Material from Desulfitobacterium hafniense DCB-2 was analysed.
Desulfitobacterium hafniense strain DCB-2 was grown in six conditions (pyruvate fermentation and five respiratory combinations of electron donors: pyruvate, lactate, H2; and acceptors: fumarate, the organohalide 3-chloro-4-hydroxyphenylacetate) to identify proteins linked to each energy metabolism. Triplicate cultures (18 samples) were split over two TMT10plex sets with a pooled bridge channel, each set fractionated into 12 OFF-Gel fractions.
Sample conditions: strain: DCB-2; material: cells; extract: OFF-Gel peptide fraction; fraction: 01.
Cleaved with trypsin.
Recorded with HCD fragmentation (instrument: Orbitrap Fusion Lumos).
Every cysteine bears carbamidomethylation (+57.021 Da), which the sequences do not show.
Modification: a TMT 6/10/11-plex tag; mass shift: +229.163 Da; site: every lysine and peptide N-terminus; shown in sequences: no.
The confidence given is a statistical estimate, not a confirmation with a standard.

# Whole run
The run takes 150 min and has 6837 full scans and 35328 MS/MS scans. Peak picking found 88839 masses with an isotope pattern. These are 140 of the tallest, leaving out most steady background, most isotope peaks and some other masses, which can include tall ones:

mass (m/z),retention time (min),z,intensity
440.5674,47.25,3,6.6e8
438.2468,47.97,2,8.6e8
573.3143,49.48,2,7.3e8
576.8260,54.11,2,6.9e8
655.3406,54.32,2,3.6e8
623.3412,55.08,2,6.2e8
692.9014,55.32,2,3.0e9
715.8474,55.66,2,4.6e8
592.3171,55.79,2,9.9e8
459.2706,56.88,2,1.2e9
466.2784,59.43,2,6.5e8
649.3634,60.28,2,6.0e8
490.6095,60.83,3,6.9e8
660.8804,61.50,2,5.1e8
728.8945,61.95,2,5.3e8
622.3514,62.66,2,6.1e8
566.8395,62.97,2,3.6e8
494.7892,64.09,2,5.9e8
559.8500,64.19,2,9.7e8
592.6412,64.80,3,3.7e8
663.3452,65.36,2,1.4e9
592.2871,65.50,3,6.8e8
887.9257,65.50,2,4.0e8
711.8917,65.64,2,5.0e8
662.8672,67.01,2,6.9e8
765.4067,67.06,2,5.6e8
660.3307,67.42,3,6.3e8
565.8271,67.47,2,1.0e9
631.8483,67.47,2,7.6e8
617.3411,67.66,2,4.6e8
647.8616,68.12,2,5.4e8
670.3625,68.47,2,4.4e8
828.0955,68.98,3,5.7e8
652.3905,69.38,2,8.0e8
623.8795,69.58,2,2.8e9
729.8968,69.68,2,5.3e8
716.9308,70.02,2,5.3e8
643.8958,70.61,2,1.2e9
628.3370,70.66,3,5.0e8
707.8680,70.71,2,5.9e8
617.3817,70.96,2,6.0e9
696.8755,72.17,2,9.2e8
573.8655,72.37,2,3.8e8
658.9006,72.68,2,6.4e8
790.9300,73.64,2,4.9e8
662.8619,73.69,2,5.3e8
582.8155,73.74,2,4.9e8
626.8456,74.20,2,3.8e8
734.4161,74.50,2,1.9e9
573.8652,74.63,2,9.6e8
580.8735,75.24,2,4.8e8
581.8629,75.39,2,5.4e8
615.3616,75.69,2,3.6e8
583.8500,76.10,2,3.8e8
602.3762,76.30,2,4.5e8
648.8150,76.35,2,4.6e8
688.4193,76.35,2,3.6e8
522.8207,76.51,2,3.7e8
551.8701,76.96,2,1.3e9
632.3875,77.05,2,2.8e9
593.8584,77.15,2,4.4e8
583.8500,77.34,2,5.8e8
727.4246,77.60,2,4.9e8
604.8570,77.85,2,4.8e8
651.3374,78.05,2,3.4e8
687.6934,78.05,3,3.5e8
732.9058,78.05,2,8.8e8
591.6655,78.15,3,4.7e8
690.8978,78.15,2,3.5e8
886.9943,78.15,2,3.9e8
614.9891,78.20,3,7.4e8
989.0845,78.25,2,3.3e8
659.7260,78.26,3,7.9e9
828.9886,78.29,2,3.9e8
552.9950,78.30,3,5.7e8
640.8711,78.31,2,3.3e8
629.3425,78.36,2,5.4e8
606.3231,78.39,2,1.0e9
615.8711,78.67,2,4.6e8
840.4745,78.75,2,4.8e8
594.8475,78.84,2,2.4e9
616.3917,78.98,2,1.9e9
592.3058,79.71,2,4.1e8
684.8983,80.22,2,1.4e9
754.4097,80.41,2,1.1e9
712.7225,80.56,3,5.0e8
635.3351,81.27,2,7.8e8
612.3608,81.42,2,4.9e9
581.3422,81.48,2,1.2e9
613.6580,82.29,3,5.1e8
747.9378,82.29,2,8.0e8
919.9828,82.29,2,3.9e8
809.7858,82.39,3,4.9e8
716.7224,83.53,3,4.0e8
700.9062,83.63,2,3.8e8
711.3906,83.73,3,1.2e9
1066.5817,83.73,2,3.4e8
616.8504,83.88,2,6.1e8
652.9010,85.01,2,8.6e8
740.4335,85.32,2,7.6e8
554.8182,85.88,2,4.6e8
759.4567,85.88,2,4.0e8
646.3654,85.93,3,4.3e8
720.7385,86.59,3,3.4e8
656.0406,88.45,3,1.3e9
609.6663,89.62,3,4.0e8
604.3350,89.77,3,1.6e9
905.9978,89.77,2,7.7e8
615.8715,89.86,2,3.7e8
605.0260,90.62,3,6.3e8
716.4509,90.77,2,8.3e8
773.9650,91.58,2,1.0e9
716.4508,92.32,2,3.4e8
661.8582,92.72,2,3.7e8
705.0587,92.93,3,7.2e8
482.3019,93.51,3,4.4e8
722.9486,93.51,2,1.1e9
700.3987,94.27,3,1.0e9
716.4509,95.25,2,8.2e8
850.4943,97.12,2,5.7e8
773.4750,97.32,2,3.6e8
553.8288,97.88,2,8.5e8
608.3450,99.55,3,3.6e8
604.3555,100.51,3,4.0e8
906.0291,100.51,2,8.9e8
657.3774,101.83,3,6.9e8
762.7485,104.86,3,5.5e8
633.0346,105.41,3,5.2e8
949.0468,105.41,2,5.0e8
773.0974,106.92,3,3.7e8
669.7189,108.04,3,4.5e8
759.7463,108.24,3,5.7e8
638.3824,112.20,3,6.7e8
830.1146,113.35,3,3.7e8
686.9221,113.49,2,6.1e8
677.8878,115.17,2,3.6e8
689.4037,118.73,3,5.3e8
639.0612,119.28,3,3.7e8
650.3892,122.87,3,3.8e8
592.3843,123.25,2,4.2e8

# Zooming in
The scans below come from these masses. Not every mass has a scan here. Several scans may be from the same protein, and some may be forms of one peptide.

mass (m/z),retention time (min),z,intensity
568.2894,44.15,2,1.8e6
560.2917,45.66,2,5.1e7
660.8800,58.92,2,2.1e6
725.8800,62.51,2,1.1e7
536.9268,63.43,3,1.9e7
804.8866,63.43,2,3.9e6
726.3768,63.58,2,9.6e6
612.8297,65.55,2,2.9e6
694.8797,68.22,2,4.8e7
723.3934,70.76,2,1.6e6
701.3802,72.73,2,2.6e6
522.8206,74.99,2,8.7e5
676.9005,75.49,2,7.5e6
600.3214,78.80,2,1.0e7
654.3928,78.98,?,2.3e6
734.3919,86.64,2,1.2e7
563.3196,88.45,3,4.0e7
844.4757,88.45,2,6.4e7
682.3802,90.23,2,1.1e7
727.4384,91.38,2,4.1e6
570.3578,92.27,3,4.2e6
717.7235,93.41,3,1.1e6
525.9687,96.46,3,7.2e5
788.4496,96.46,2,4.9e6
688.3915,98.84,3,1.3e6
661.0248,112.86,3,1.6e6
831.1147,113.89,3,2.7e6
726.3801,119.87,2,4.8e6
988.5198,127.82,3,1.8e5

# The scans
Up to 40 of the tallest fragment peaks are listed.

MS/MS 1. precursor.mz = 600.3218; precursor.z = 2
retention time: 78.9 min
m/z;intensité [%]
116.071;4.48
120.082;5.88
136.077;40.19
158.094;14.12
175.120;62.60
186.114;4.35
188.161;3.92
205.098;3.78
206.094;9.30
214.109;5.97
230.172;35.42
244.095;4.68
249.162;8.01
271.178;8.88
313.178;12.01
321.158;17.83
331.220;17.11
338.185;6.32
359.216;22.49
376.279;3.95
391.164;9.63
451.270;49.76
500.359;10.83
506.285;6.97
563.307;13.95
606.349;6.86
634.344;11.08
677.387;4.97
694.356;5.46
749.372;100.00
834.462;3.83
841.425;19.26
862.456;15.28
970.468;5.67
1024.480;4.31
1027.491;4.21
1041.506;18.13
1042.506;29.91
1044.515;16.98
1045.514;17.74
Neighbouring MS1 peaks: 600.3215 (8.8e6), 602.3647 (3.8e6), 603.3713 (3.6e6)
What each peak is: 120.082 -> immonium F | 136.077 -> immonium Y | 158.094 -> y1-NH3+ | 175.120 -> y1+ | 205.098 -> internal FG | 230.172 -> tag ion | 244.095 -> internal GAD | 321.158 -> y2-NH3+ | 331.220 -> a1+ | 338.185 -> y2+ | 359.216 -> b1+ | 391.164 -> internal FGAD | 451.270 -> y3+ | 506.285 -> b2+ | 563.307 -> b3+ | 606.349 -> a4+ | 634.344 -> b4+ | 694.356 -> y6+ | 749.372 -> b5+ | 834.462 -> a6+ | 841.425 -> y7+ | 862.456 -> b6+
Peptide: EFGADLYR [0.99]

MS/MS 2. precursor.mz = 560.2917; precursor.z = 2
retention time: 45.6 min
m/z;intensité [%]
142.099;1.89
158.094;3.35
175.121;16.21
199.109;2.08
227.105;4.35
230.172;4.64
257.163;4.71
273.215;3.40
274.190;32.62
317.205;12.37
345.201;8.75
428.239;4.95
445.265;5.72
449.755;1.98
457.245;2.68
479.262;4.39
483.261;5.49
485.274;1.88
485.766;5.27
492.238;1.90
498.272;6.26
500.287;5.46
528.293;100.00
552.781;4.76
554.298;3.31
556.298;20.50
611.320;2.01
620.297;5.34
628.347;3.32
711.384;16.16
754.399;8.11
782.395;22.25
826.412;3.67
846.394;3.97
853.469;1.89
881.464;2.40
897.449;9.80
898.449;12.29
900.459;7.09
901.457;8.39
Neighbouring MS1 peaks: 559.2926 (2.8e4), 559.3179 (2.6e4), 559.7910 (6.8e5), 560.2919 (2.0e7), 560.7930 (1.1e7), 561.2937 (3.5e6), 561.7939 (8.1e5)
What each peak is: 158.094 -> y1-NH3+ | 175.121 -> y1+ | 230.172 -> tag ion | 257.163 -> y2-NH3+ | 274.190 -> y2+ | 317.205 -> a1+ | 345.201 -> b1+ | 428.239 -> b2-CH4SO+ | 483.261 -> y4-NH3+ | 492.238 -> b2+ | 500.287 -> y4+ | 528.293 -> precursor-CH4SO++ | 556.298 -> b3-CH4SO+ | 611.320 -> y5-NH3+ | 620.297 -> b3+ | 628.347 -> y5+ | 711.384 -> y6-CH4SO+ | 782.395 -> b5-CH4SO+ | 846.394 -> b5+ | 881.464 -> b6-CH4SO+
Peptide: DM(ox)QPEVR [0.99]

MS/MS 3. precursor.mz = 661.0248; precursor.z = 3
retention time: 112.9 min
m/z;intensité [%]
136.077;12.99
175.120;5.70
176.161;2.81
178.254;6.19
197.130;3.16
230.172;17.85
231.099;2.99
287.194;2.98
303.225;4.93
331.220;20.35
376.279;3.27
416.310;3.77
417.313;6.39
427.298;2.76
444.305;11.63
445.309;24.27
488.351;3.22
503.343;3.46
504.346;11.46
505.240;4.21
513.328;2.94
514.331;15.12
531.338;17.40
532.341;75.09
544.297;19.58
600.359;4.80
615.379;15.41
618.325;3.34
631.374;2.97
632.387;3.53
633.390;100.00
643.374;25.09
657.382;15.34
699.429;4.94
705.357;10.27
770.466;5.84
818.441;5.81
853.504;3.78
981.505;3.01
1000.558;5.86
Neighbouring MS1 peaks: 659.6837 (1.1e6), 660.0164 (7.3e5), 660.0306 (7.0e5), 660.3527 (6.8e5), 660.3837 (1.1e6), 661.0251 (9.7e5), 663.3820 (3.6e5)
What each peak is: 136.077 -> immonium Y | 175.120 -> y1+ | 230.172 -> tag ion | 505.240 -> y4+ | 544.297 -> b3+ | 618.325 -> y5+ | 657.382 -> b4+ | 705.357 -> y6+ | 770.466 -> b5+ | 818.441 -> y7+ | 853.504 -> b6-H2O+ | 981.505 -> y8+ | 1000.558 -> b7+
Peptide: ANEIITEYLSLSQDR [0.99]

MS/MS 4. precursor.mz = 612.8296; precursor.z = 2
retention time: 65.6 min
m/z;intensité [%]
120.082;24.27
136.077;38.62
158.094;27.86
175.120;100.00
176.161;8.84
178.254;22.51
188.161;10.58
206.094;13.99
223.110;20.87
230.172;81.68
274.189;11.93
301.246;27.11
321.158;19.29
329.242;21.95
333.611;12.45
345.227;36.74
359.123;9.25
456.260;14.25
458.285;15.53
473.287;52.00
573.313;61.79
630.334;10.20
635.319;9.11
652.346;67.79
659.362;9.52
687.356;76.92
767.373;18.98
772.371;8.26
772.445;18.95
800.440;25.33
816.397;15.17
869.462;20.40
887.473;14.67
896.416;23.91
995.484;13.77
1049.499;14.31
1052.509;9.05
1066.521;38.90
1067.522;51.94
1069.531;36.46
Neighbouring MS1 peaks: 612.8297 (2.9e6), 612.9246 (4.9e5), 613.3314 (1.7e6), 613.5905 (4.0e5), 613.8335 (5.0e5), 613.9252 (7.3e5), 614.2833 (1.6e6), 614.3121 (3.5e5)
What each peak is: 136.077 -> immonium Y | 158.094 -> y1-NH3+ | 175.120 -> y1+ | 230.172 -> tag ion | 301.246 -> a1+ | 321.158 -> y2-NH3+ | 329.242 -> b1+ | 359.123 -> internal EDN | 458.285 -> b2+ | 573.313 -> b3+ | 635.319 -> y5-NH3+ | 652.346 -> y5+ | 659.362 -> a4+ | 687.356 -> b4+ | 767.373 -> y6+ | 772.445 -> a5+ | 800.440 -> b5+ | 869.462 -> b6-H2O+ | 887.473 -> b6+ | 896.416 -> y7+
Peptide: VEDNLSYR [0.99]

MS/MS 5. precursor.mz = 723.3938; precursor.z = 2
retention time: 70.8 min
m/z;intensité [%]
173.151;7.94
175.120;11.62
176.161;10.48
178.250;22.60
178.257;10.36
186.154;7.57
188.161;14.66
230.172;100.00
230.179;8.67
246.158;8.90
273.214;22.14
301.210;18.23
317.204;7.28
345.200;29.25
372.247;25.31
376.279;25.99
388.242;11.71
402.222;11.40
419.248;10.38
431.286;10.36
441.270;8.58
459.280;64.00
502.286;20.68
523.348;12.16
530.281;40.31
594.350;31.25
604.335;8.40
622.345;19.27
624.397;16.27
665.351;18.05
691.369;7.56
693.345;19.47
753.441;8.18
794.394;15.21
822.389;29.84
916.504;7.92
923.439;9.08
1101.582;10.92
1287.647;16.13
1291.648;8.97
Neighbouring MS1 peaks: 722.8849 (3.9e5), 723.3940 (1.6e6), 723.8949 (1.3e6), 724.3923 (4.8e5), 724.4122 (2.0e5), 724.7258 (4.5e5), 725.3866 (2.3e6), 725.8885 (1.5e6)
What each peak is: 230.172 -> tag ion | 317.204 -> a1+ | 345.200 -> b1+ | 376.279 -> y1+ | 402.222 -> b2+ | 502.286 -> a3+ | 523.348 -> y2+ | 530.281 -> b3+ | 624.397 -> y3+ | 665.351 -> a4+ | 693.345 -> b4+ | 753.441 -> y4+ | 794.394 -> a5+ | 822.389 -> b5+ | 916.504 -> y5+ | 923.439 -> b6+ | 1101.582 -> y7+
Peptide: DGQYETFK [0.99]

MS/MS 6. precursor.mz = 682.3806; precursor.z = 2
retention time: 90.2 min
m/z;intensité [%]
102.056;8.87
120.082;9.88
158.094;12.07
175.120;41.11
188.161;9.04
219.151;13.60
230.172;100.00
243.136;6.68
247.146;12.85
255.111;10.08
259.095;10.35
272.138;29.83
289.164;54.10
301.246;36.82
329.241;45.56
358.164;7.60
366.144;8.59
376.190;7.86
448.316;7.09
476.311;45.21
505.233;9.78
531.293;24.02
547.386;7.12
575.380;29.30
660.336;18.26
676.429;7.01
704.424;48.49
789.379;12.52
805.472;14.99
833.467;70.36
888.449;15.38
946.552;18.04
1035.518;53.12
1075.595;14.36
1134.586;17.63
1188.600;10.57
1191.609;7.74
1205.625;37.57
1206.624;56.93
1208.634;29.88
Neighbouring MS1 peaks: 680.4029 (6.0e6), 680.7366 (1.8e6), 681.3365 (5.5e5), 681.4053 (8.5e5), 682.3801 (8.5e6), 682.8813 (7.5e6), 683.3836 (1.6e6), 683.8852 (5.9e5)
What each peak is: 102.056 -> immonium E | 120.082 -> immonium F | 158.094 -> y1-NH3+ | 175.120 -> y1+ | 219.151 -> internal FV-CO | 230.172 -> tag ion | 243.136 -> internal EL | 247.146 -> internal FV | 259.095 -> internal EE | 272.138 -> y2-NH3+ | 289.164 -> y2+ | 301.246 -> a1+ | 329.241 -> b1+ | 358.164 -> internal VEE | 376.190 -> internal FVE | 448.316 -> a2+ | 476.311 -> b2+ | 505.233 -> internal FVEE | 531.293 -> y4+ | 547.386 -> a3+ | 575.380 -> b3+ | 660.336 -> y5+ | 676.429 -> a4+ | 704.424 -> b4+ | 789.379 -> y6+ | 805.472 -> a5+ | 833.467 -> b5+ | 888.449 -> y7+ | 946.552 -> b6+ | 1035.518 -> y8+ | 1075.595 -> b7+
Peptide: VFVEELENR [0.99]

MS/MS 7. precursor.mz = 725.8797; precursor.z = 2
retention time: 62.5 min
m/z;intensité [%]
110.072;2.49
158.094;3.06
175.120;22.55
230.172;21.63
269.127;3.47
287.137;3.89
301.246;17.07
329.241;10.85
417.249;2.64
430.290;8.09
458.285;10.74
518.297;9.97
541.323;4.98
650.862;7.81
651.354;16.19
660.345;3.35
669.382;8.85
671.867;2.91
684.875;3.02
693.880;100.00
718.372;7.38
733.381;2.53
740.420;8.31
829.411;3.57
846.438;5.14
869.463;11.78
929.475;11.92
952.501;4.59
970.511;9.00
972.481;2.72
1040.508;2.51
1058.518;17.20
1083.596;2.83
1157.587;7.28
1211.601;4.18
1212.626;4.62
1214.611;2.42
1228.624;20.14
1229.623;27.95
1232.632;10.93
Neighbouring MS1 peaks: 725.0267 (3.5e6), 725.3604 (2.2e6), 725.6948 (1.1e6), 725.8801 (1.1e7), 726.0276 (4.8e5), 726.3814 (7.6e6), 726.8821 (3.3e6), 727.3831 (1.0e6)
What each peak is: 158.094 -> y1-NH3+ | 175.120 -> y1+ | 230.172 -> tag ion | 287.137 -> y2-NH3+ | 301.246 -> a1+ | 329.241 -> b1+ | 417.249 -> y3+ | 430.290 -> a2+ | 458.285 -> b2+ | 518.297 -> y4+ | 541.323 -> b3-CH4SO+ | 669.382 -> b4-CH4SO+ | 693.880 -> precursor-CH4SO++ | 718.372 -> y6+ | 733.381 -> b4+ | 740.420 -> b5-CH4SO+ | 829.411 -> y7-NH3+ | 846.438 -> y7+ | 869.463 -> b6-CH4SO+ | 929.475 -> y8-CH4SO+ | 970.511 -> b7-CH4SO+ | 1058.518 -> y9-CH4SO+ | 1083.596 -> b8-CH4SO+
Peptide: VEM(ox)QAETLER [0.99]

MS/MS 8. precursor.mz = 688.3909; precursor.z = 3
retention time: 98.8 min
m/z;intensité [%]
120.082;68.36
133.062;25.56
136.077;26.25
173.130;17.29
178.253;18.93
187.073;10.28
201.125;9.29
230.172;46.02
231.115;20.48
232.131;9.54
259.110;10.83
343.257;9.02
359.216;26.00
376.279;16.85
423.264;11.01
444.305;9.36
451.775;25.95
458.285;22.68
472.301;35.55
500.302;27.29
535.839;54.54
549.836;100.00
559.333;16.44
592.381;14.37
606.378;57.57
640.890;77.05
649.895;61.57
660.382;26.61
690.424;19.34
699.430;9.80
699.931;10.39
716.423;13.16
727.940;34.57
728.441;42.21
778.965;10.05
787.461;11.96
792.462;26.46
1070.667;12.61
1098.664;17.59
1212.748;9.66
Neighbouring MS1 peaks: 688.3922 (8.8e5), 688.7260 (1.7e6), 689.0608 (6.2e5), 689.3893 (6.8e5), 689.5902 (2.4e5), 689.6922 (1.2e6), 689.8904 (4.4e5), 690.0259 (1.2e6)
What each peak is: 120.082 -> immonium F | 133.062 -> y1+ | 173.130 -> internal IS-CO | 187.073 -> internal EG | 201.125 -> internal IS | 230.172 -> tag ion | 232.131 -> y2+ | 423.264 -> b3++ | 451.775 -> b4++ | 500.302 -> b5++ | 549.836 -> b6++ | 606.378 -> b7++ | 640.890 -> b8-H2O++ | 649.895 -> b8++ | 690.424 -> b9-H2O++ | 699.430 -> b9++ | 699.931 -> b9++ isotope | 727.940 -> b10++ | 728.441 -> b10++ isotope | 792.462 -> b11++ | 1070.667 -> a6+ | 1098.664 -> b6+
Peptide: KEEGPVISVGEFTVN [0.99]

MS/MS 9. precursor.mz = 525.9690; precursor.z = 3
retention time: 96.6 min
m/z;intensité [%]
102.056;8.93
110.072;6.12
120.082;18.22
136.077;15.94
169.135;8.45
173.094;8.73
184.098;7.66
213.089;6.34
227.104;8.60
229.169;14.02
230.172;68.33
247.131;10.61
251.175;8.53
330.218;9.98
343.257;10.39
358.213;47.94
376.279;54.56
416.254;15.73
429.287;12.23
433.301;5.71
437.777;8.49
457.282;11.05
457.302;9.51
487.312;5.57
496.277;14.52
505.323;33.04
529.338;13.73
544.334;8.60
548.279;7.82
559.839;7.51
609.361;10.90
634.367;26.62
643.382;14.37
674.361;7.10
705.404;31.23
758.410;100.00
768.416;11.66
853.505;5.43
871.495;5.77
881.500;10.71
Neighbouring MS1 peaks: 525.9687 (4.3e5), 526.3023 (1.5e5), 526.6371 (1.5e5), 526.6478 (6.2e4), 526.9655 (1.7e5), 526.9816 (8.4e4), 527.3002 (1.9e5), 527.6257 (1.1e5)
What each peak is: 102.056 -> immonium E | 230.172 -> tag ion | 376.279 -> y1+ | 416.254 -> b1+ | 487.312 -> y2-H2O+ | 505.323 -> y2+ | 529.338 -> b2+ | 634.367 -> y3+ | 643.382 -> b3+ | 705.404 -> y4+ | 758.410 -> b4+ | 871.495 -> b5+
Peptide: WLNDIAEEK [0.99]

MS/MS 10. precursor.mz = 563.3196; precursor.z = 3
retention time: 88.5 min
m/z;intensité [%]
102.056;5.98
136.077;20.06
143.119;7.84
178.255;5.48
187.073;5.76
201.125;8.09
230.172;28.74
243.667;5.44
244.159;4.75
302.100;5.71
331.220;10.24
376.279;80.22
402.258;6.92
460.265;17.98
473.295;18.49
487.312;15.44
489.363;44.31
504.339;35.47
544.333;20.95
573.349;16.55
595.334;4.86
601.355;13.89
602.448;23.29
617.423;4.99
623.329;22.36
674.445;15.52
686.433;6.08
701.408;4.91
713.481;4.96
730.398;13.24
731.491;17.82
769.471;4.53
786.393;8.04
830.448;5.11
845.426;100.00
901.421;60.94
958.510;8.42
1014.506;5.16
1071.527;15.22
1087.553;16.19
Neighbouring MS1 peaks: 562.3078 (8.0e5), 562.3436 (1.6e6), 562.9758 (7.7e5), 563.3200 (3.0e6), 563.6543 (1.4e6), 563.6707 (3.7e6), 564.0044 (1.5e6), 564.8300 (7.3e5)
What each peak is: 102.056 -> immonium E | 136.077 -> immonium Y | 230.172 -> tag ion | 244.159 -> y2-NH3++ | 331.220 -> b1+ | 376.279 -> y1+ | 460.265 -> b2+ | 487.312 -> y2-NH3+ | 504.339 -> y2+ | 595.334 -> a3+ | 617.423 -> y3+ | 623.329 -> b3+ | 674.445 -> y4+ | 786.393 -> b4+ | 901.421 -> b5+ | 1014.506 -> b6+ | 1071.527 -> b7+
Peptide: TEYYDLGLQK [0.99]

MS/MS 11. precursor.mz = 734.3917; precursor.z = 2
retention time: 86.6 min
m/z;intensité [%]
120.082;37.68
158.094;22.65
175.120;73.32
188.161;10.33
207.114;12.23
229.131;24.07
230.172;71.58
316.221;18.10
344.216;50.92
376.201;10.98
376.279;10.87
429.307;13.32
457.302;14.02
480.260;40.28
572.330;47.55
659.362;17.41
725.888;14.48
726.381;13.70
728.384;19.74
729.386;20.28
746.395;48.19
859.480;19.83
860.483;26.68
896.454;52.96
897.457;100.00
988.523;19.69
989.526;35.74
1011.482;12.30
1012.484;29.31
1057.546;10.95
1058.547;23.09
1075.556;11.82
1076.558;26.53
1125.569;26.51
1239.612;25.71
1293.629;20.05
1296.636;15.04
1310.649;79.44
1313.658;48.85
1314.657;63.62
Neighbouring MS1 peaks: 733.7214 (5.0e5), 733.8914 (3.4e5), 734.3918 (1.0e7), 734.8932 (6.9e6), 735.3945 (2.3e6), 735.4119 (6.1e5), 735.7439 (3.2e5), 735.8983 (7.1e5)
What each peak is: 120.082 -> immonium F | 158.094 -> y1-NH3+ | 175.120 -> y1+ | 229.131 -> y2-NH3+ | 230.172 -> tag ion | 316.221 -> a1+ | 344.216 -> b1+ | 376.201 -> y3-NH3+ | 429.307 -> a2+ | 457.302 -> b2+ | 480.260 -> y4+ | 572.330 -> b3+ | 659.362 -> b4+ | 728.384 -> b5-H2O+ | 746.395 -> b5+ | 859.480 -> b6+ | 896.454 -> y8+ | 988.523 -> b7+ | 1011.482 -> y9+ | 1057.546 -> b8-H2O+ | 1075.556 -> b8+
Peptide: NLDSSIESFAR [0.99]

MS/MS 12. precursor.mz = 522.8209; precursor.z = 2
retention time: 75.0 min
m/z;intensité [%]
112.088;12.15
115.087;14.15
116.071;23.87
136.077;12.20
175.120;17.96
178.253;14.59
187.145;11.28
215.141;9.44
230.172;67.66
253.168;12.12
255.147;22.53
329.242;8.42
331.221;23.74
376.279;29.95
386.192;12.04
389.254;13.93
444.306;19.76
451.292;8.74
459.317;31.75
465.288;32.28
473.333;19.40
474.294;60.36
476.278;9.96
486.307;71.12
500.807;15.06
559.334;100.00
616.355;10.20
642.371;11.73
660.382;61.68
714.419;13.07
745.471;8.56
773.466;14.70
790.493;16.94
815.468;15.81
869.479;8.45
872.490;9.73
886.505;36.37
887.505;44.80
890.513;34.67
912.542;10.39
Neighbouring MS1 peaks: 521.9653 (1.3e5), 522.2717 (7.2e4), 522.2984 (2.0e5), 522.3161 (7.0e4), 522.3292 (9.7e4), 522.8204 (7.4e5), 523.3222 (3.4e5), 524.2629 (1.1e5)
What each peak is: 112.088 -> immonium R-NH3 | 116.071 -> y1+ | 187.145 -> internal TL-CO | 215.141 -> internal TL | 230.172 -> tag ion | 255.147 -> y2-NH3+ | 331.221 -> b1+ | 444.306 -> b2+ | 465.288 -> b6++ | 486.307 -> y4+ | 559.334 -> b3+ | 642.371 -> b4-H2O+ | 660.382 -> b4+ | 714.419 -> y6+ | 745.471 -> a5+ | 773.466 -> b5+ | 912.542 -> b6-NH3+
Peptide: TLDTLRP [0.99]

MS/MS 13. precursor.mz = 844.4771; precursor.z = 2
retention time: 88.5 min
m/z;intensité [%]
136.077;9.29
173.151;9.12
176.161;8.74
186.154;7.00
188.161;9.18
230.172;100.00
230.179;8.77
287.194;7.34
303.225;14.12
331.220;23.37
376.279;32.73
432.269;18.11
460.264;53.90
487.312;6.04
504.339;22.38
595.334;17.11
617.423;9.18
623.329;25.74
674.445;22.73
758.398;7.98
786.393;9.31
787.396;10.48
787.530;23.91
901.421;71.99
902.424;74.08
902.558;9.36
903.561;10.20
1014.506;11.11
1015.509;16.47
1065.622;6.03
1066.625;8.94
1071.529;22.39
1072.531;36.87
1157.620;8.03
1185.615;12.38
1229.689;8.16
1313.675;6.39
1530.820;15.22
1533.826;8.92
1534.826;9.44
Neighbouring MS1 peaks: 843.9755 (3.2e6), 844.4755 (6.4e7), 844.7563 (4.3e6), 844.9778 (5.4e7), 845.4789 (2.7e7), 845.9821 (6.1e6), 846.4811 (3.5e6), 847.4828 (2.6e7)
Same neutral mass as scan 10, in a different charge state and at about the same time. Recurring here: scan 10's b4+, b5+, b6+, b7+, y1+, y2+, y3+ and y4+.
What each peak is: 136.077 -> immonium Y | 230.172 -> tag ion | 303.225 -> a1+ | 331.220 -> b1+ | 376.279 -> y1+ | 432.269 -> a2+ | 460.264 -> b2+ | 487.312 -> y2-NH3+ | 504.339 -> y2+ | 595.334 -> a3+ | 617.423 -> y3+ | 623.329 -> b3+ | 674.445 -> y4+ | 758.398 -> a4+ | 786.393 -> b4+ | 787.530 -> y5+ | 901.421 -> b5+ | 902.424 -> b5+ isotope | 902.558 -> y6+ | 903.561 -> y6+ isotope | 1014.506 -> b6+ | 1065.622 -> y7+ | 1071.529 -> b7+
Peptide: TEYYDLGLQK [0.99]

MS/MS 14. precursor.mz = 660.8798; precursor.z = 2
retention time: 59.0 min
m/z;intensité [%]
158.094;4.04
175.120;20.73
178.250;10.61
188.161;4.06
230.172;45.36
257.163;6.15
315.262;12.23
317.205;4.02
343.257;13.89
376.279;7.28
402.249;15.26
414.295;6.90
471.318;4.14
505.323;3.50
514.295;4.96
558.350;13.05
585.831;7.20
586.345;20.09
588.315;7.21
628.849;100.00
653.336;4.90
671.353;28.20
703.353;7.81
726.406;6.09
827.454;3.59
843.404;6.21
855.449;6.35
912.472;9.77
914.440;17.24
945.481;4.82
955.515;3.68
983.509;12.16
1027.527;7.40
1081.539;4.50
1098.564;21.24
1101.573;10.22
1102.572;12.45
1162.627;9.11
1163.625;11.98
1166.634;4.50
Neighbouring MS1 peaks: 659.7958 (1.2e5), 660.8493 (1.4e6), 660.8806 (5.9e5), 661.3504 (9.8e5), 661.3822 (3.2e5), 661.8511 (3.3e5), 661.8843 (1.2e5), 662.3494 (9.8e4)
What each peak is: 230.172 -> tag ion | 317.205 -> b1+ | 376.279 -> y1+ | 703.353 -> b4+ | 945.481 -> b6+
Peptide: SEQEELK [0.90]

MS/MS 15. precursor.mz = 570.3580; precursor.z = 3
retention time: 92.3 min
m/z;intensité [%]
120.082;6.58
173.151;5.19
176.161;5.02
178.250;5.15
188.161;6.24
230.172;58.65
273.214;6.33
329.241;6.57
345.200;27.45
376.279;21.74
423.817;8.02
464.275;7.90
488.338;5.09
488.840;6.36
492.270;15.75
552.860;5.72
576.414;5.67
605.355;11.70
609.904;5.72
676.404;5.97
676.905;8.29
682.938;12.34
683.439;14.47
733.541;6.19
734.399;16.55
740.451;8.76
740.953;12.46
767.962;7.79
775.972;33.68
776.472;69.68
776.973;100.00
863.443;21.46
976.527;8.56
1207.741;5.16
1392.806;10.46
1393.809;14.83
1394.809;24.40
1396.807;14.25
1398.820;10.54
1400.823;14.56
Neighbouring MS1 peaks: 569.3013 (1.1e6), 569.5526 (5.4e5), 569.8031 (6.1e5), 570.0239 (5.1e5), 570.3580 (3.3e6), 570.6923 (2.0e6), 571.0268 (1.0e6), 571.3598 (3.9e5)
What each peak is: 120.082 -> immonium F | 230.172 -> tag ion | 345.200 -> b1+ | 376.279 -> y1+ | 423.817 -> y3++ | 464.275 -> a2+ | 488.338 -> y4++ | 492.270 -> b2+ | 552.860 -> y5++ | 605.355 -> b3+ | 682.938 -> y7++ | 683.439 -> y7++ isotope | 733.541 -> y2+ | 734.399 -> b4+ | 863.443 -> b5+ | 976.527 -> b6+
Peptide: DFLEEIKK [0.99]

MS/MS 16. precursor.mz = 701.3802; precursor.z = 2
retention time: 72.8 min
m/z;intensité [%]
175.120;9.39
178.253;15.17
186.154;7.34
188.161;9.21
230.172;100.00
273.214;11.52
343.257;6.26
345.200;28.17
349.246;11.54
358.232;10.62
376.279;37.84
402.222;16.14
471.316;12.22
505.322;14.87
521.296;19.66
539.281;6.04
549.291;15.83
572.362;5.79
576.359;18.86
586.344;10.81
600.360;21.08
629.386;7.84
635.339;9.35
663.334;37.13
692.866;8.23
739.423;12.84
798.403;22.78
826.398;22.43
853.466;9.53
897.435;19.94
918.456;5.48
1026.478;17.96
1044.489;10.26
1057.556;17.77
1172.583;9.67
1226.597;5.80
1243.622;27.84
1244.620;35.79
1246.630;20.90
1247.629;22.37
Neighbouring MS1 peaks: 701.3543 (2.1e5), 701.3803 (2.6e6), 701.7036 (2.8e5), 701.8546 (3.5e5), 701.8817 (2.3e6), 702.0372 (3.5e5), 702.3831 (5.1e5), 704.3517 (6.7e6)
What each peak is: 230.172 -> tag ion | 345.200 -> b1+ | 376.279 -> y1+ | 402.222 -> b2+ | 505.322 -> y2+ | 521.296 -> a3+ | 549.291 -> b3+ | 576.359 -> y3+ | 635.339 -> a4+ | 663.334 -> b4+ | 692.866 -> precursor-NH3++ | 739.423 -> y4+ | 798.403 -> a5+ | 826.398 -> b5+ | 853.466 -> y5+ | 897.435 -> b6+ | 1026.478 -> b7+ | 1057.556 -> y7+
Peptide: DGFNYAEK [0.99]

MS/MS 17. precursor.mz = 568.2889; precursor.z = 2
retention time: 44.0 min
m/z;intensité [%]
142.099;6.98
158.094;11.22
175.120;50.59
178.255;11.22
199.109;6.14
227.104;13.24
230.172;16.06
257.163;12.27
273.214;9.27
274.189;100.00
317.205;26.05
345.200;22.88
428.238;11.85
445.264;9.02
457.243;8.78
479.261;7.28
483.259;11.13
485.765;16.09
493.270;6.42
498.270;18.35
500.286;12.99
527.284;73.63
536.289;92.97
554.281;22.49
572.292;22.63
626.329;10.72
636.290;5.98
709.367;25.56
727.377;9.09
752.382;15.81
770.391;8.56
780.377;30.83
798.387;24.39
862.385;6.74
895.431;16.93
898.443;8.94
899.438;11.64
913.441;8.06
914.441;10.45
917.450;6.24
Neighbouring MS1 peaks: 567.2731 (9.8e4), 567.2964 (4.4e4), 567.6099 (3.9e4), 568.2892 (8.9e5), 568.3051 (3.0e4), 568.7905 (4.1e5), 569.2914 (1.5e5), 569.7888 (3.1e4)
Against scan 2, this peptide measures about 15.99 Da heavier. The peaks in common include scan 2's b1+, y1+, y2+ and y4+. Moved by the same mass: that scan's b3+ to 636.290, b5+ to 862.385.
What each peak is: 158.094 -> y1-NH3+ | 175.120 -> y1+ | 230.172 -> tag ion | 257.163 -> y2-NH3+ | 274.189 -> y2+ | 317.205 -> a1+ | 345.200 -> b1+ | 483.259 -> y4-NH3+ | 500.286 -> y4+ | 636.290 -> b3+ | 862.385 -> b5+
Peptide: DM(diox)QPEVR [0.90]

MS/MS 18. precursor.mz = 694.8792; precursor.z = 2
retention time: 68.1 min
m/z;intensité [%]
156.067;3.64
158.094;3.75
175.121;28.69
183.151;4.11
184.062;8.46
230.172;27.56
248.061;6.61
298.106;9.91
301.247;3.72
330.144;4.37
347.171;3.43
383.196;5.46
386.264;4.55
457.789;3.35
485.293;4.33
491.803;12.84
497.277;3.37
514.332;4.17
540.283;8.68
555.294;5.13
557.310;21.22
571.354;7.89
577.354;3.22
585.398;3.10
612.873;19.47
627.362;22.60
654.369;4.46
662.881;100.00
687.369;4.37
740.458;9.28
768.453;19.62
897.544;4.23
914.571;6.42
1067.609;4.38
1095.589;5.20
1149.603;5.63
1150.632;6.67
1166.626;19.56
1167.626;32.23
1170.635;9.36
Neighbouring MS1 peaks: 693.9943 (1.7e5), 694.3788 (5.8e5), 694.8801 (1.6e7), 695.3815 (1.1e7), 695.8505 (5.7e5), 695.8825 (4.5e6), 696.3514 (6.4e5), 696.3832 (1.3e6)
What each peak is: -
Peptide: no peptide assigned

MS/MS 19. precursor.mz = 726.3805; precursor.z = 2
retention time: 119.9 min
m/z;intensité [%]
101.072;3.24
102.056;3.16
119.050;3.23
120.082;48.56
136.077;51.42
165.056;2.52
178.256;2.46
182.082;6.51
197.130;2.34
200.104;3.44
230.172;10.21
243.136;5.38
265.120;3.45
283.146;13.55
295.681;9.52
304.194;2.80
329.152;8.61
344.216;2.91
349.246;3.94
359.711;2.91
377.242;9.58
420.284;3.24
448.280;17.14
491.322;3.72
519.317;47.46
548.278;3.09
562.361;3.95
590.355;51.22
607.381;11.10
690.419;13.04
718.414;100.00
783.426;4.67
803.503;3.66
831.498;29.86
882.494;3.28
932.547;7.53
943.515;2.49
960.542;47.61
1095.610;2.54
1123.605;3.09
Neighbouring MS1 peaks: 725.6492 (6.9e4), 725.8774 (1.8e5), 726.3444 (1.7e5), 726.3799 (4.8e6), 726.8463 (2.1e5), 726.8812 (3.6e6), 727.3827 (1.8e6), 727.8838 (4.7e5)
What each peak is: 101.072 -> immonium Q | 102.056 -> immonium E | 120.082 -> immonium F | 136.077 -> immonium Y | 182.082 -> y1+ | 200.104 -> internal AQ | 230.172 -> tag ion | 243.136 -> internal LE | 329.152 -> y2+ | 349.246 -> a1+ | 377.242 -> b1+ | 420.284 -> a2+ | 448.280 -> b2+ | 491.322 -> a3+ | 519.317 -> b3+ | 562.361 -> a4+ | 590.355 -> b4+ | 690.419 -> a5+ | 718.414 -> b5+ | 803.503 -> a6+ | 831.498 -> b6+ | 932.547 -> a7+ | 943.515 -> b7-NH3+ | 960.542 -> b7+ | 1095.610 -> a8+ | 1123.605 -> b8+
Peptide: FAAAQLEYFY [0.99]

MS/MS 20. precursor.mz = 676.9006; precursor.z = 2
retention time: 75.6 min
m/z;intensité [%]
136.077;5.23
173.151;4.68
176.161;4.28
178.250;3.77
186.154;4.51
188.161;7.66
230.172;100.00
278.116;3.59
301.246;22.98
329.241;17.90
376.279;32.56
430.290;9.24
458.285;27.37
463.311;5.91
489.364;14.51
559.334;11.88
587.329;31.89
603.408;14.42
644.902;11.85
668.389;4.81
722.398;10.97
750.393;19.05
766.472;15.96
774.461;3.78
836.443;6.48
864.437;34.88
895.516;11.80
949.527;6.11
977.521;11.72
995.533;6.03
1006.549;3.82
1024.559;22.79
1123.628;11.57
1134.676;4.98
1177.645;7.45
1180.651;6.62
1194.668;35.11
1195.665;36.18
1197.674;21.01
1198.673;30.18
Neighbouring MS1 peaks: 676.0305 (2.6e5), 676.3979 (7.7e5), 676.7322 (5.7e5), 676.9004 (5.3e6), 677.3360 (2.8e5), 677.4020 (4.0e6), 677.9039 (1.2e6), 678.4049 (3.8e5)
What each peak is: 136.077 -> immonium Y | 230.172 -> tag ion | 278.116 -> internal YN | 301.246 -> a1+ | 329.241 -> b1+ | 376.279 -> y1+ | 430.290 -> a2+ | 458.285 -> b2+ | 489.364 -> y2+ | 559.334 -> a3+ | 587.329 -> b3+ | 603.408 -> y3+ | 668.389 -> precursor-NH3++ | 722.398 -> a4+ | 750.393 -> b4+ | 766.472 -> y4+ | 836.443 -> a5+ | 864.437 -> b5+ | 895.516 -> y5+ | 949.527 -> a6+ | 977.521 -> b6+ | 1006.549 -> y6-H2O+ | 1024.559 -> y6+
Peptide: VEEYNLK [0.99]

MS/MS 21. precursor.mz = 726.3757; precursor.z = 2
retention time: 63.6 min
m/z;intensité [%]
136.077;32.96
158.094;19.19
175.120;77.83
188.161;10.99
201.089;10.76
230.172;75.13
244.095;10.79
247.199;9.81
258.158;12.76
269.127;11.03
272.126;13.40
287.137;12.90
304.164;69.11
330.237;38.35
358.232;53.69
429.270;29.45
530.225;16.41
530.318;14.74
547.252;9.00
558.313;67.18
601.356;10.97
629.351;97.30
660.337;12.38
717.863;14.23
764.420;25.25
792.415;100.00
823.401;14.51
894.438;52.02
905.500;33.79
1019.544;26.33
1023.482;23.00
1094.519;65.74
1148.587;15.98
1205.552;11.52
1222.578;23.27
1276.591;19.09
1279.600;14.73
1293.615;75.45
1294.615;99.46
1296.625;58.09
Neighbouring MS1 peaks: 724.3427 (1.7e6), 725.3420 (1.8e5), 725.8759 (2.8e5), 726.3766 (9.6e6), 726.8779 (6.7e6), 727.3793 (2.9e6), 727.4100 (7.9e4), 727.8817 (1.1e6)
What each peak is: 136.077 -> immonium Y | 158.094 -> y1-NH3+ | 175.120 -> y1+ | 201.089 -> internal AE | 230.172 -> tag ion | 244.095 -> internal NE | 272.126 -> internal AEA | 287.137 -> y2-NH3+ | 304.164 -> y2+ | 330.237 -> a1+ | 358.232 -> b1+ | 429.270 -> b2+ | 530.225 -> y4-NH3+ | 530.318 -> a3+ | 547.252 -> y4+ | 558.313 -> b3+ | 601.356 -> a4+ | 629.351 -> b4+ | 660.337 -> y5+ | 717.863 -> precursor-NH3++ | 764.420 -> a5+ | 792.415 -> b5+ | 823.401 -> y6+ | 894.438 -> y7+ | 905.500 -> b6+ | 1019.544 -> b7+ | 1023.482 -> y8+ | 1094.519 -> y9+ | 1148.587 -> b8+
Peptide: QAEAYLNEER [0.99]

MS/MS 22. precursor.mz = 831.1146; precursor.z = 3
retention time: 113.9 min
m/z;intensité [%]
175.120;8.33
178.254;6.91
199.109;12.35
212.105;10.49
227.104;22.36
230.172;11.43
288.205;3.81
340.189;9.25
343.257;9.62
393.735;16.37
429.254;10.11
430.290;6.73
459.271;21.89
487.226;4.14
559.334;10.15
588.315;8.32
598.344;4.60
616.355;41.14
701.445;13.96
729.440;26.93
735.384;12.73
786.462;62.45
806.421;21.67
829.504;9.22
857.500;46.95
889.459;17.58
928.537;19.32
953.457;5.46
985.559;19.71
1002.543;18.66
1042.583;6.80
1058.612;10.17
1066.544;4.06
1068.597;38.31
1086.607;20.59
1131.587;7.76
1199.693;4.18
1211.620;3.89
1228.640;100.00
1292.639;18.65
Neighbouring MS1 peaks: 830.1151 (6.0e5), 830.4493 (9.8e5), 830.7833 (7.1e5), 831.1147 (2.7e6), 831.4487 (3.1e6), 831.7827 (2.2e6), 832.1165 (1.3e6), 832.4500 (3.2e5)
What each peak is: 175.120 -> y1+ | 199.109 -> internal PE-CO | 227.104 -> internal PE | 230.172 -> tag ion | 288.205 -> y2+ | 340.189 -> internal IPE | 343.257 -> b1+ | 430.290 -> b2+ | 459.271 -> y4+ | 487.226 -> internal PELM(ox) | 559.334 -> b3+ | 588.315 -> y5+ | 598.344 -> b4-H2O+ | 616.355 -> b4+ | 701.445 -> a5+ | 729.440 -> b5+ | 735.384 -> y6+ | 786.462 -> b6+ | 806.421 -> y7+ | 829.504 -> a7+ | 857.500 -> b7+ | 889.459 -> y8-CH4SO+ | 928.537 -> b8+ | 953.457 -> y8+ | 985.559 -> b9+ | 1002.543 -> y9-CH4SO+ | 1058.612 -> a10+ | 1066.544 -> y9+ | 1068.597 -> b10-H2O+ | 1086.607 -> b10+ | 1131.587 -> y10-CH4SO+ | 1199.693 -> b11+ | 1228.640 -> y11-CH4SO+ | 1292.639 -> y11+
Peptide: LSEGIGAAGTIPELM(ox)AFEGNIR [0.99]

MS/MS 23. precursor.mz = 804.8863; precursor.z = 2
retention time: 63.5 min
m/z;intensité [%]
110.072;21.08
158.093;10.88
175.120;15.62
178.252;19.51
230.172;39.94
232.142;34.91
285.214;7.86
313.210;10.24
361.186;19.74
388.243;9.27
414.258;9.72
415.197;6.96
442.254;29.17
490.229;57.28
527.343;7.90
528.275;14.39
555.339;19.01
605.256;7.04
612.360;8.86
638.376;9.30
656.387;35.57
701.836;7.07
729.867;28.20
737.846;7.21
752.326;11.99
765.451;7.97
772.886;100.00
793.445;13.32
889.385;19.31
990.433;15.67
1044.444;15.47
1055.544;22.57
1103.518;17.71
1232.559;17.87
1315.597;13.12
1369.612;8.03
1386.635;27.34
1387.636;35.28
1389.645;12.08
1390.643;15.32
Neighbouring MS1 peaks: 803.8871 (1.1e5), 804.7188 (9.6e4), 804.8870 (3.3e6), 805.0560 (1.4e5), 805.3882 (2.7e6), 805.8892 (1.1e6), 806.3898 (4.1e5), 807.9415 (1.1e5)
What each peak is: 110.072 -> immonium H | 158.093 -> y1-NH3+ | 175.120 -> y1+ | 230.172 -> tag ion | 232.142 -> y2+ | 361.186 -> y3+ | 442.254 -> b2-CH4SO+ | 490.229 -> y4+ | 555.339 -> b3-CH4SO+ | 605.256 -> y5+ | 656.387 -> b4-CH4SO+ | 752.326 -> y6+ | 772.886 -> precursor-CH4SO++ | 793.445 -> b5-CH4SO+ | 889.385 -> y7+ | 990.433 -> y8+ | 1055.544 -> b7-CH4SO+ | 1103.518 -> y9+ | 1232.559 -> y10+
Peptide: M(ox)ELTHFDEEGR [0.99]

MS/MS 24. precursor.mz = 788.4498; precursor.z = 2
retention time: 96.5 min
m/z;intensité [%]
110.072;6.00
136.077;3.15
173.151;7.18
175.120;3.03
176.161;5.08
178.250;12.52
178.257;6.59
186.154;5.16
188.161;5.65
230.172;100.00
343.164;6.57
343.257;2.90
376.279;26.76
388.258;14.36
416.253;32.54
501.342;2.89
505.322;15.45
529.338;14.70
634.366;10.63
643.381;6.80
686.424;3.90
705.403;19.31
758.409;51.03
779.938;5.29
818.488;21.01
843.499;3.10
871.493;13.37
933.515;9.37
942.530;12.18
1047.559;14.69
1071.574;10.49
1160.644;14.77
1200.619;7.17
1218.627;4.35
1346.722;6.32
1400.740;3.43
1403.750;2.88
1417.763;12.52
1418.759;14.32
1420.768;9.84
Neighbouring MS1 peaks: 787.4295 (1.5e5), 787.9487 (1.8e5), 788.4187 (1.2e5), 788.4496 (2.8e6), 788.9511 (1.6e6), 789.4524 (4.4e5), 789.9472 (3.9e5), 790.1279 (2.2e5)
The same neutral mass as scan 9, in a different charge state and at about the same time. Recurring here: that scan's b2+, b3+, b4+, b5+, y1+, y2+, y3+ and y4+.
What each peak is: 230.172 -> tag ion | 343.164 -> internal LND | 376.279 -> y1+ | 388.258 -> a1+ | 416.253 -> b1+ | 501.342 -> a2+ | 505.322 -> y2+ | 529.338 -> b2+ | 634.366 -> y3+ | 643.381 -> b3+ | 705.403 -> y4+ | 758.409 -> b4+ | 779.938 -> precursor-NH3++ | 818.488 -> y5+ | 843.499 -> a5+ | 871.493 -> b5+ | 933.515 -> y6+ | 942.530 -> b6+ | 1047.559 -> y7+ | 1071.574 -> b7+ | 1160.644 -> y8+ | 1200.619 -> b8+
Peptide: WLNDIAEEK [0.99]

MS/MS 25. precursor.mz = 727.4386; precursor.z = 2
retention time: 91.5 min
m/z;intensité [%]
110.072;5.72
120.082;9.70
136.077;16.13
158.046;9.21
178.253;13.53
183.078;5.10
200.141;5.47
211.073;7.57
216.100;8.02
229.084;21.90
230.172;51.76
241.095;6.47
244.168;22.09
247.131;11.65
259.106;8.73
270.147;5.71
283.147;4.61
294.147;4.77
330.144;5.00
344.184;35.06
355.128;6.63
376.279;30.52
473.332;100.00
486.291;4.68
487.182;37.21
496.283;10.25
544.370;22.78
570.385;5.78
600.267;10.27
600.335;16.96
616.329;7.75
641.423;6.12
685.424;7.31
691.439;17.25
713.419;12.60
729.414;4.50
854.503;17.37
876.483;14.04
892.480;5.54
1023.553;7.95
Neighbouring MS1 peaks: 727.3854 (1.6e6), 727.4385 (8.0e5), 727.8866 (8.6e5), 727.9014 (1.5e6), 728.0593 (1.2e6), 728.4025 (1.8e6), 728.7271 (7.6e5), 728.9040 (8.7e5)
What each peak is: -
Peptide: unidentified

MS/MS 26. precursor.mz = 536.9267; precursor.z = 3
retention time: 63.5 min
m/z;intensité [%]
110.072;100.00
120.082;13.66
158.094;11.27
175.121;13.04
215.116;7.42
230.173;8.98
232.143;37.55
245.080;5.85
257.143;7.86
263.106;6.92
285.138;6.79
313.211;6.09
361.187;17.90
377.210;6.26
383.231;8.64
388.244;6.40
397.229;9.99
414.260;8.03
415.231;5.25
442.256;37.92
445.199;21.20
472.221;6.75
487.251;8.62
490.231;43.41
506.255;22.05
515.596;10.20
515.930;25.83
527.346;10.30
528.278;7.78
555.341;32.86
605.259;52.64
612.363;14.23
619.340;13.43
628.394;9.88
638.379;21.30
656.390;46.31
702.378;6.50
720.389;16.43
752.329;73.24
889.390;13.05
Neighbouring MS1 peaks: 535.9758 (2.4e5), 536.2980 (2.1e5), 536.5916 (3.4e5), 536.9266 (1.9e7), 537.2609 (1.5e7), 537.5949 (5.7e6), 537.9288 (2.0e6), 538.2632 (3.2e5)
Same neutral mass as scan 23, at another charge and at about the same time. The peaks in common include that scan's y1+, y2+, y3+, y4+, y5+, y6+ and y7+.
What each peak is: 110.072 -> immonium H | 120.082 -> immonium F | 158.094 -> y1-NH3+ | 175.121 -> y1+ | 215.116 -> y2-NH3+ | 230.173 -> tag ion | 232.143 -> y2+ | 245.080 -> internal DE | 257.143 -> internal HF-CO | 263.106 -> internal FD | 285.138 -> internal HF | 361.187 -> y3+ | 377.210 -> b1+ | 442.256 -> b2-CH4SO+ | 445.199 -> y7++ | 472.221 -> y4-H2O+ | 490.231 -> y4+ | 506.255 -> b2+ | 515.596 -> precursor-CH4SO+++ | 555.341 -> b3-CH4SO+ | 605.259 -> y5+ | 619.340 -> b3+ | 656.390 -> b4-CH4SO+ | 702.378 -> b4-H2O+ | 720.389 -> b4+ | 752.329 -> y6+ | 889.390 -> y7+
Peptide: M(ox)ELTHFDEEGR [0.99]

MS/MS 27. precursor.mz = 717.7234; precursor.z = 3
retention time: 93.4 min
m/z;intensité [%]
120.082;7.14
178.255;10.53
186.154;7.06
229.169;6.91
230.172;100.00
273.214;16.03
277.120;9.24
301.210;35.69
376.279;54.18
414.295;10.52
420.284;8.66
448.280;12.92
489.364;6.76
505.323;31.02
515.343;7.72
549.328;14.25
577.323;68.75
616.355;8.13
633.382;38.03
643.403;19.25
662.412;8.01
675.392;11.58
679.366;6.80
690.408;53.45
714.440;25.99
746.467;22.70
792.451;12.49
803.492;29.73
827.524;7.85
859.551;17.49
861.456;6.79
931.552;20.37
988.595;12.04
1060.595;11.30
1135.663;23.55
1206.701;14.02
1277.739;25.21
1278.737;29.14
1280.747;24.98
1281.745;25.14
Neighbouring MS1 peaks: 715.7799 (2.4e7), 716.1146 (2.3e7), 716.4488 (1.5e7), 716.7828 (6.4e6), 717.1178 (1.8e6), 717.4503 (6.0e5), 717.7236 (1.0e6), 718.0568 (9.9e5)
What each peak is: 230.172 -> tag ion | 273.214 -> a1+ | 301.210 -> b1+ | 376.279 -> y1+ | 414.295 -> b2+ | 505.323 -> y2+ | 515.343 -> b3+ | 643.403 -> b4+ | 675.392 -> y4-CH4SO+ | 714.440 -> b5+ | 827.524 -> b6+ | 861.456 -> y6-CH4SO+
Peptide: ALTQALGNLDGESM(ox)EK [0.99]

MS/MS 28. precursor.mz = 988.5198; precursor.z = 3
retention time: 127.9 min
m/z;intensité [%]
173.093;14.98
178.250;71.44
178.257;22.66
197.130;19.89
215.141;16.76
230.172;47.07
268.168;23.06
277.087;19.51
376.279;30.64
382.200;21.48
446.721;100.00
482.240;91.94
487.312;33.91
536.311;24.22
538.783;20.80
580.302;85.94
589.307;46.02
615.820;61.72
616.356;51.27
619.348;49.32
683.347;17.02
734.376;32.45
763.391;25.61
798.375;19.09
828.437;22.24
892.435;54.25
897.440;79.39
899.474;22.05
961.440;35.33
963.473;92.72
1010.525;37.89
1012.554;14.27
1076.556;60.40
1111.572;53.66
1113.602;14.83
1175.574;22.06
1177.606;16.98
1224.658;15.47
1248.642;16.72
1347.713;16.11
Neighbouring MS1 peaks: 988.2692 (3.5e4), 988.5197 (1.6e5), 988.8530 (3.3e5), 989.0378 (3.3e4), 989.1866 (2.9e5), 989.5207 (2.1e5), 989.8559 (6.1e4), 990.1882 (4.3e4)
What each peak is: 230.172 -> tag ion | 376.279 -> y1+ | 487.312 -> b3+ | 536.311 -> y2+ | 616.356 -> b4+ | 619.348 -> y3-CH4SO+ | 683.347 -> y3+ | 734.376 -> y4-CH4SO+ | 763.391 -> b5+ | 798.375 -> y4+ | 828.437 -> b6-CH4SO+ | 892.435 -> b6+ | 897.440 -> y5-CH4SO+ | 899.474 -> b7-CH4SO+ | 961.440 -> y5+ | 963.473 -> b7+ | 1010.525 -> y6-CH4SO+ | 1012.554 -> b8-CH4SO+ | 1076.556 -> b8+ | 1111.572 -> y7-CH4SO+ | 1113.602 -> b9-CH4SO+ | 1175.574 -> y7+ | 1177.606 -> b9+ | 1224.658 -> y8-CH4SO+ | 1248.642 -> b10+ | 1347.713 -> b11+
Peptide: TGVEM(ox)EALTAVSVAALTIYDM(ox)CK [0.99]

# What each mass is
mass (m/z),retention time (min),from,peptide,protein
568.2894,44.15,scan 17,DM(diox)QPEVR,Flagellar protein FliL (B8FTR0)
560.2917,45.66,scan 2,DM(ox)QPEVR,Flagellar protein FliL (B8FTR0)
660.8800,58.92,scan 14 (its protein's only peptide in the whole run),SEQEELK,Ion transport 2 domain protein (B8FU88) (rests on one peptide)
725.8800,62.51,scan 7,VEM(ox)QAETLER,moaC
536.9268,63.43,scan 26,M(ox)ELTHFDEEGR,moaC
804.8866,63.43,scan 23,M(ox)ELTHFDEEGR,moaC
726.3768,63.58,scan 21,QAEAYLNEER,cas1
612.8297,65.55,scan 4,VEDNLSYR,histidine kinase (B8G195)
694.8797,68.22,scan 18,unknown,-
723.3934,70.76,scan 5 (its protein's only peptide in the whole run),DGQYETFK,"Transcriptional regulator, AsnC family (B8FSM9) (rests on one peptide)"
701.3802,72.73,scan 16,DGFNYAEK,histidine kinase (B8G195)
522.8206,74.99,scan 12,TLDTLRP,Isocitrate dehydrogenase [NADP] (B8FP50)
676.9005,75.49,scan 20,VEEYNLK,Isocitrate dehydrogenase [NADP] (B8FP50)
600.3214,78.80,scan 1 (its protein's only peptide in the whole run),EFGADLYR,Peptidase M24 (B8FQF3) (rests on one peptide)
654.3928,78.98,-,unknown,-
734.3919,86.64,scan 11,NLDSSIESFAR,Isocitrate dehydrogenase [NADP] (B8FP50)
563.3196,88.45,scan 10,TEYYDLGLQK,Isocitrate dehydrogenase [NADP] (B8FP50)
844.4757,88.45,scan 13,TEYYDLGLQK,Isocitrate dehydrogenase [NADP] (B8FP50)
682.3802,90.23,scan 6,VFVEELENR,cas1
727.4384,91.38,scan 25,unknown,-
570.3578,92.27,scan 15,DFLEEIKK,Isocitrate dehydrogenase [NADP] (B8FP50)
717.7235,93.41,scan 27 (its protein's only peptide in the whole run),ALTQALGNLDGESM(ox)EK,Cobalamin B12-binding domain protein (B8FPC7) (rests on one peptide)
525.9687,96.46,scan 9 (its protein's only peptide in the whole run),WLNDIAEEK,HicB-like antitoxin of toxin-antitoxin system domain-containing protein (B8FNX8) (rests on one peptide)
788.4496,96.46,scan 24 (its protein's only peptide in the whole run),WLNDIAEEK,HicB-like antitoxin of toxin-antitoxin system domain-containing protein (B8FNX8) (rests on one peptide)
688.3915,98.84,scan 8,KEEGPVISVGEFTVN,Flagellar protein FliL (B8FTR0)
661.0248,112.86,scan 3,ANEIITEYLSLSQDR,histidine kinase (B8G195)
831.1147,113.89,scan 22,LSEGIGAAGTIPELM(ox)AFEGNIR,cas1
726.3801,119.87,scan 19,FAAAQLEYFY,Isocitrate dehydrogenase [NADP] (B8FP50)
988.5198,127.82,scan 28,TGVEM(ox)EALTAVSVAALTIYDM(ox)CK,moaC

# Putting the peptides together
- Scans 2, 8 and 17: 2 peptides of Flagellar protein FliL (Dhaf_4144, B8FTR0). These scans cover residues 46-60 and 106-112 of its 142 residues.
- Scans 3, 4 and 16: 3 peptides of histidine kinase (Dhaf_1253, B8G195). These scans cover residues 125-132, 221-228 and 472-486 of its 638 residues.
- Scans 6, 21 and 22: 3 peptides of CRISPR-associated endonuclease Cas1 (cas1, Q24TT9). These scans cover residues 91-100, 140-161 and 279-287 of its 331 residues.
- Scans 7, 23, 26 and 28: 3 peptides of Cyclic pyranopterin monophosphate synthase (moaC, B8FNT2). These scans cover residues 1-11, 33-42 and 107-129 of its 163 residues.
- Scans 10, 11, 12, 13, 15, 19 and 20: 6 peptides of Isocitrate dehydrogenase [NADP] (Dhaf_1523, B8FP50). These scans cover residues 39-48, 83-89, 182-192, 237-246 and 389-403 of its 403 residues.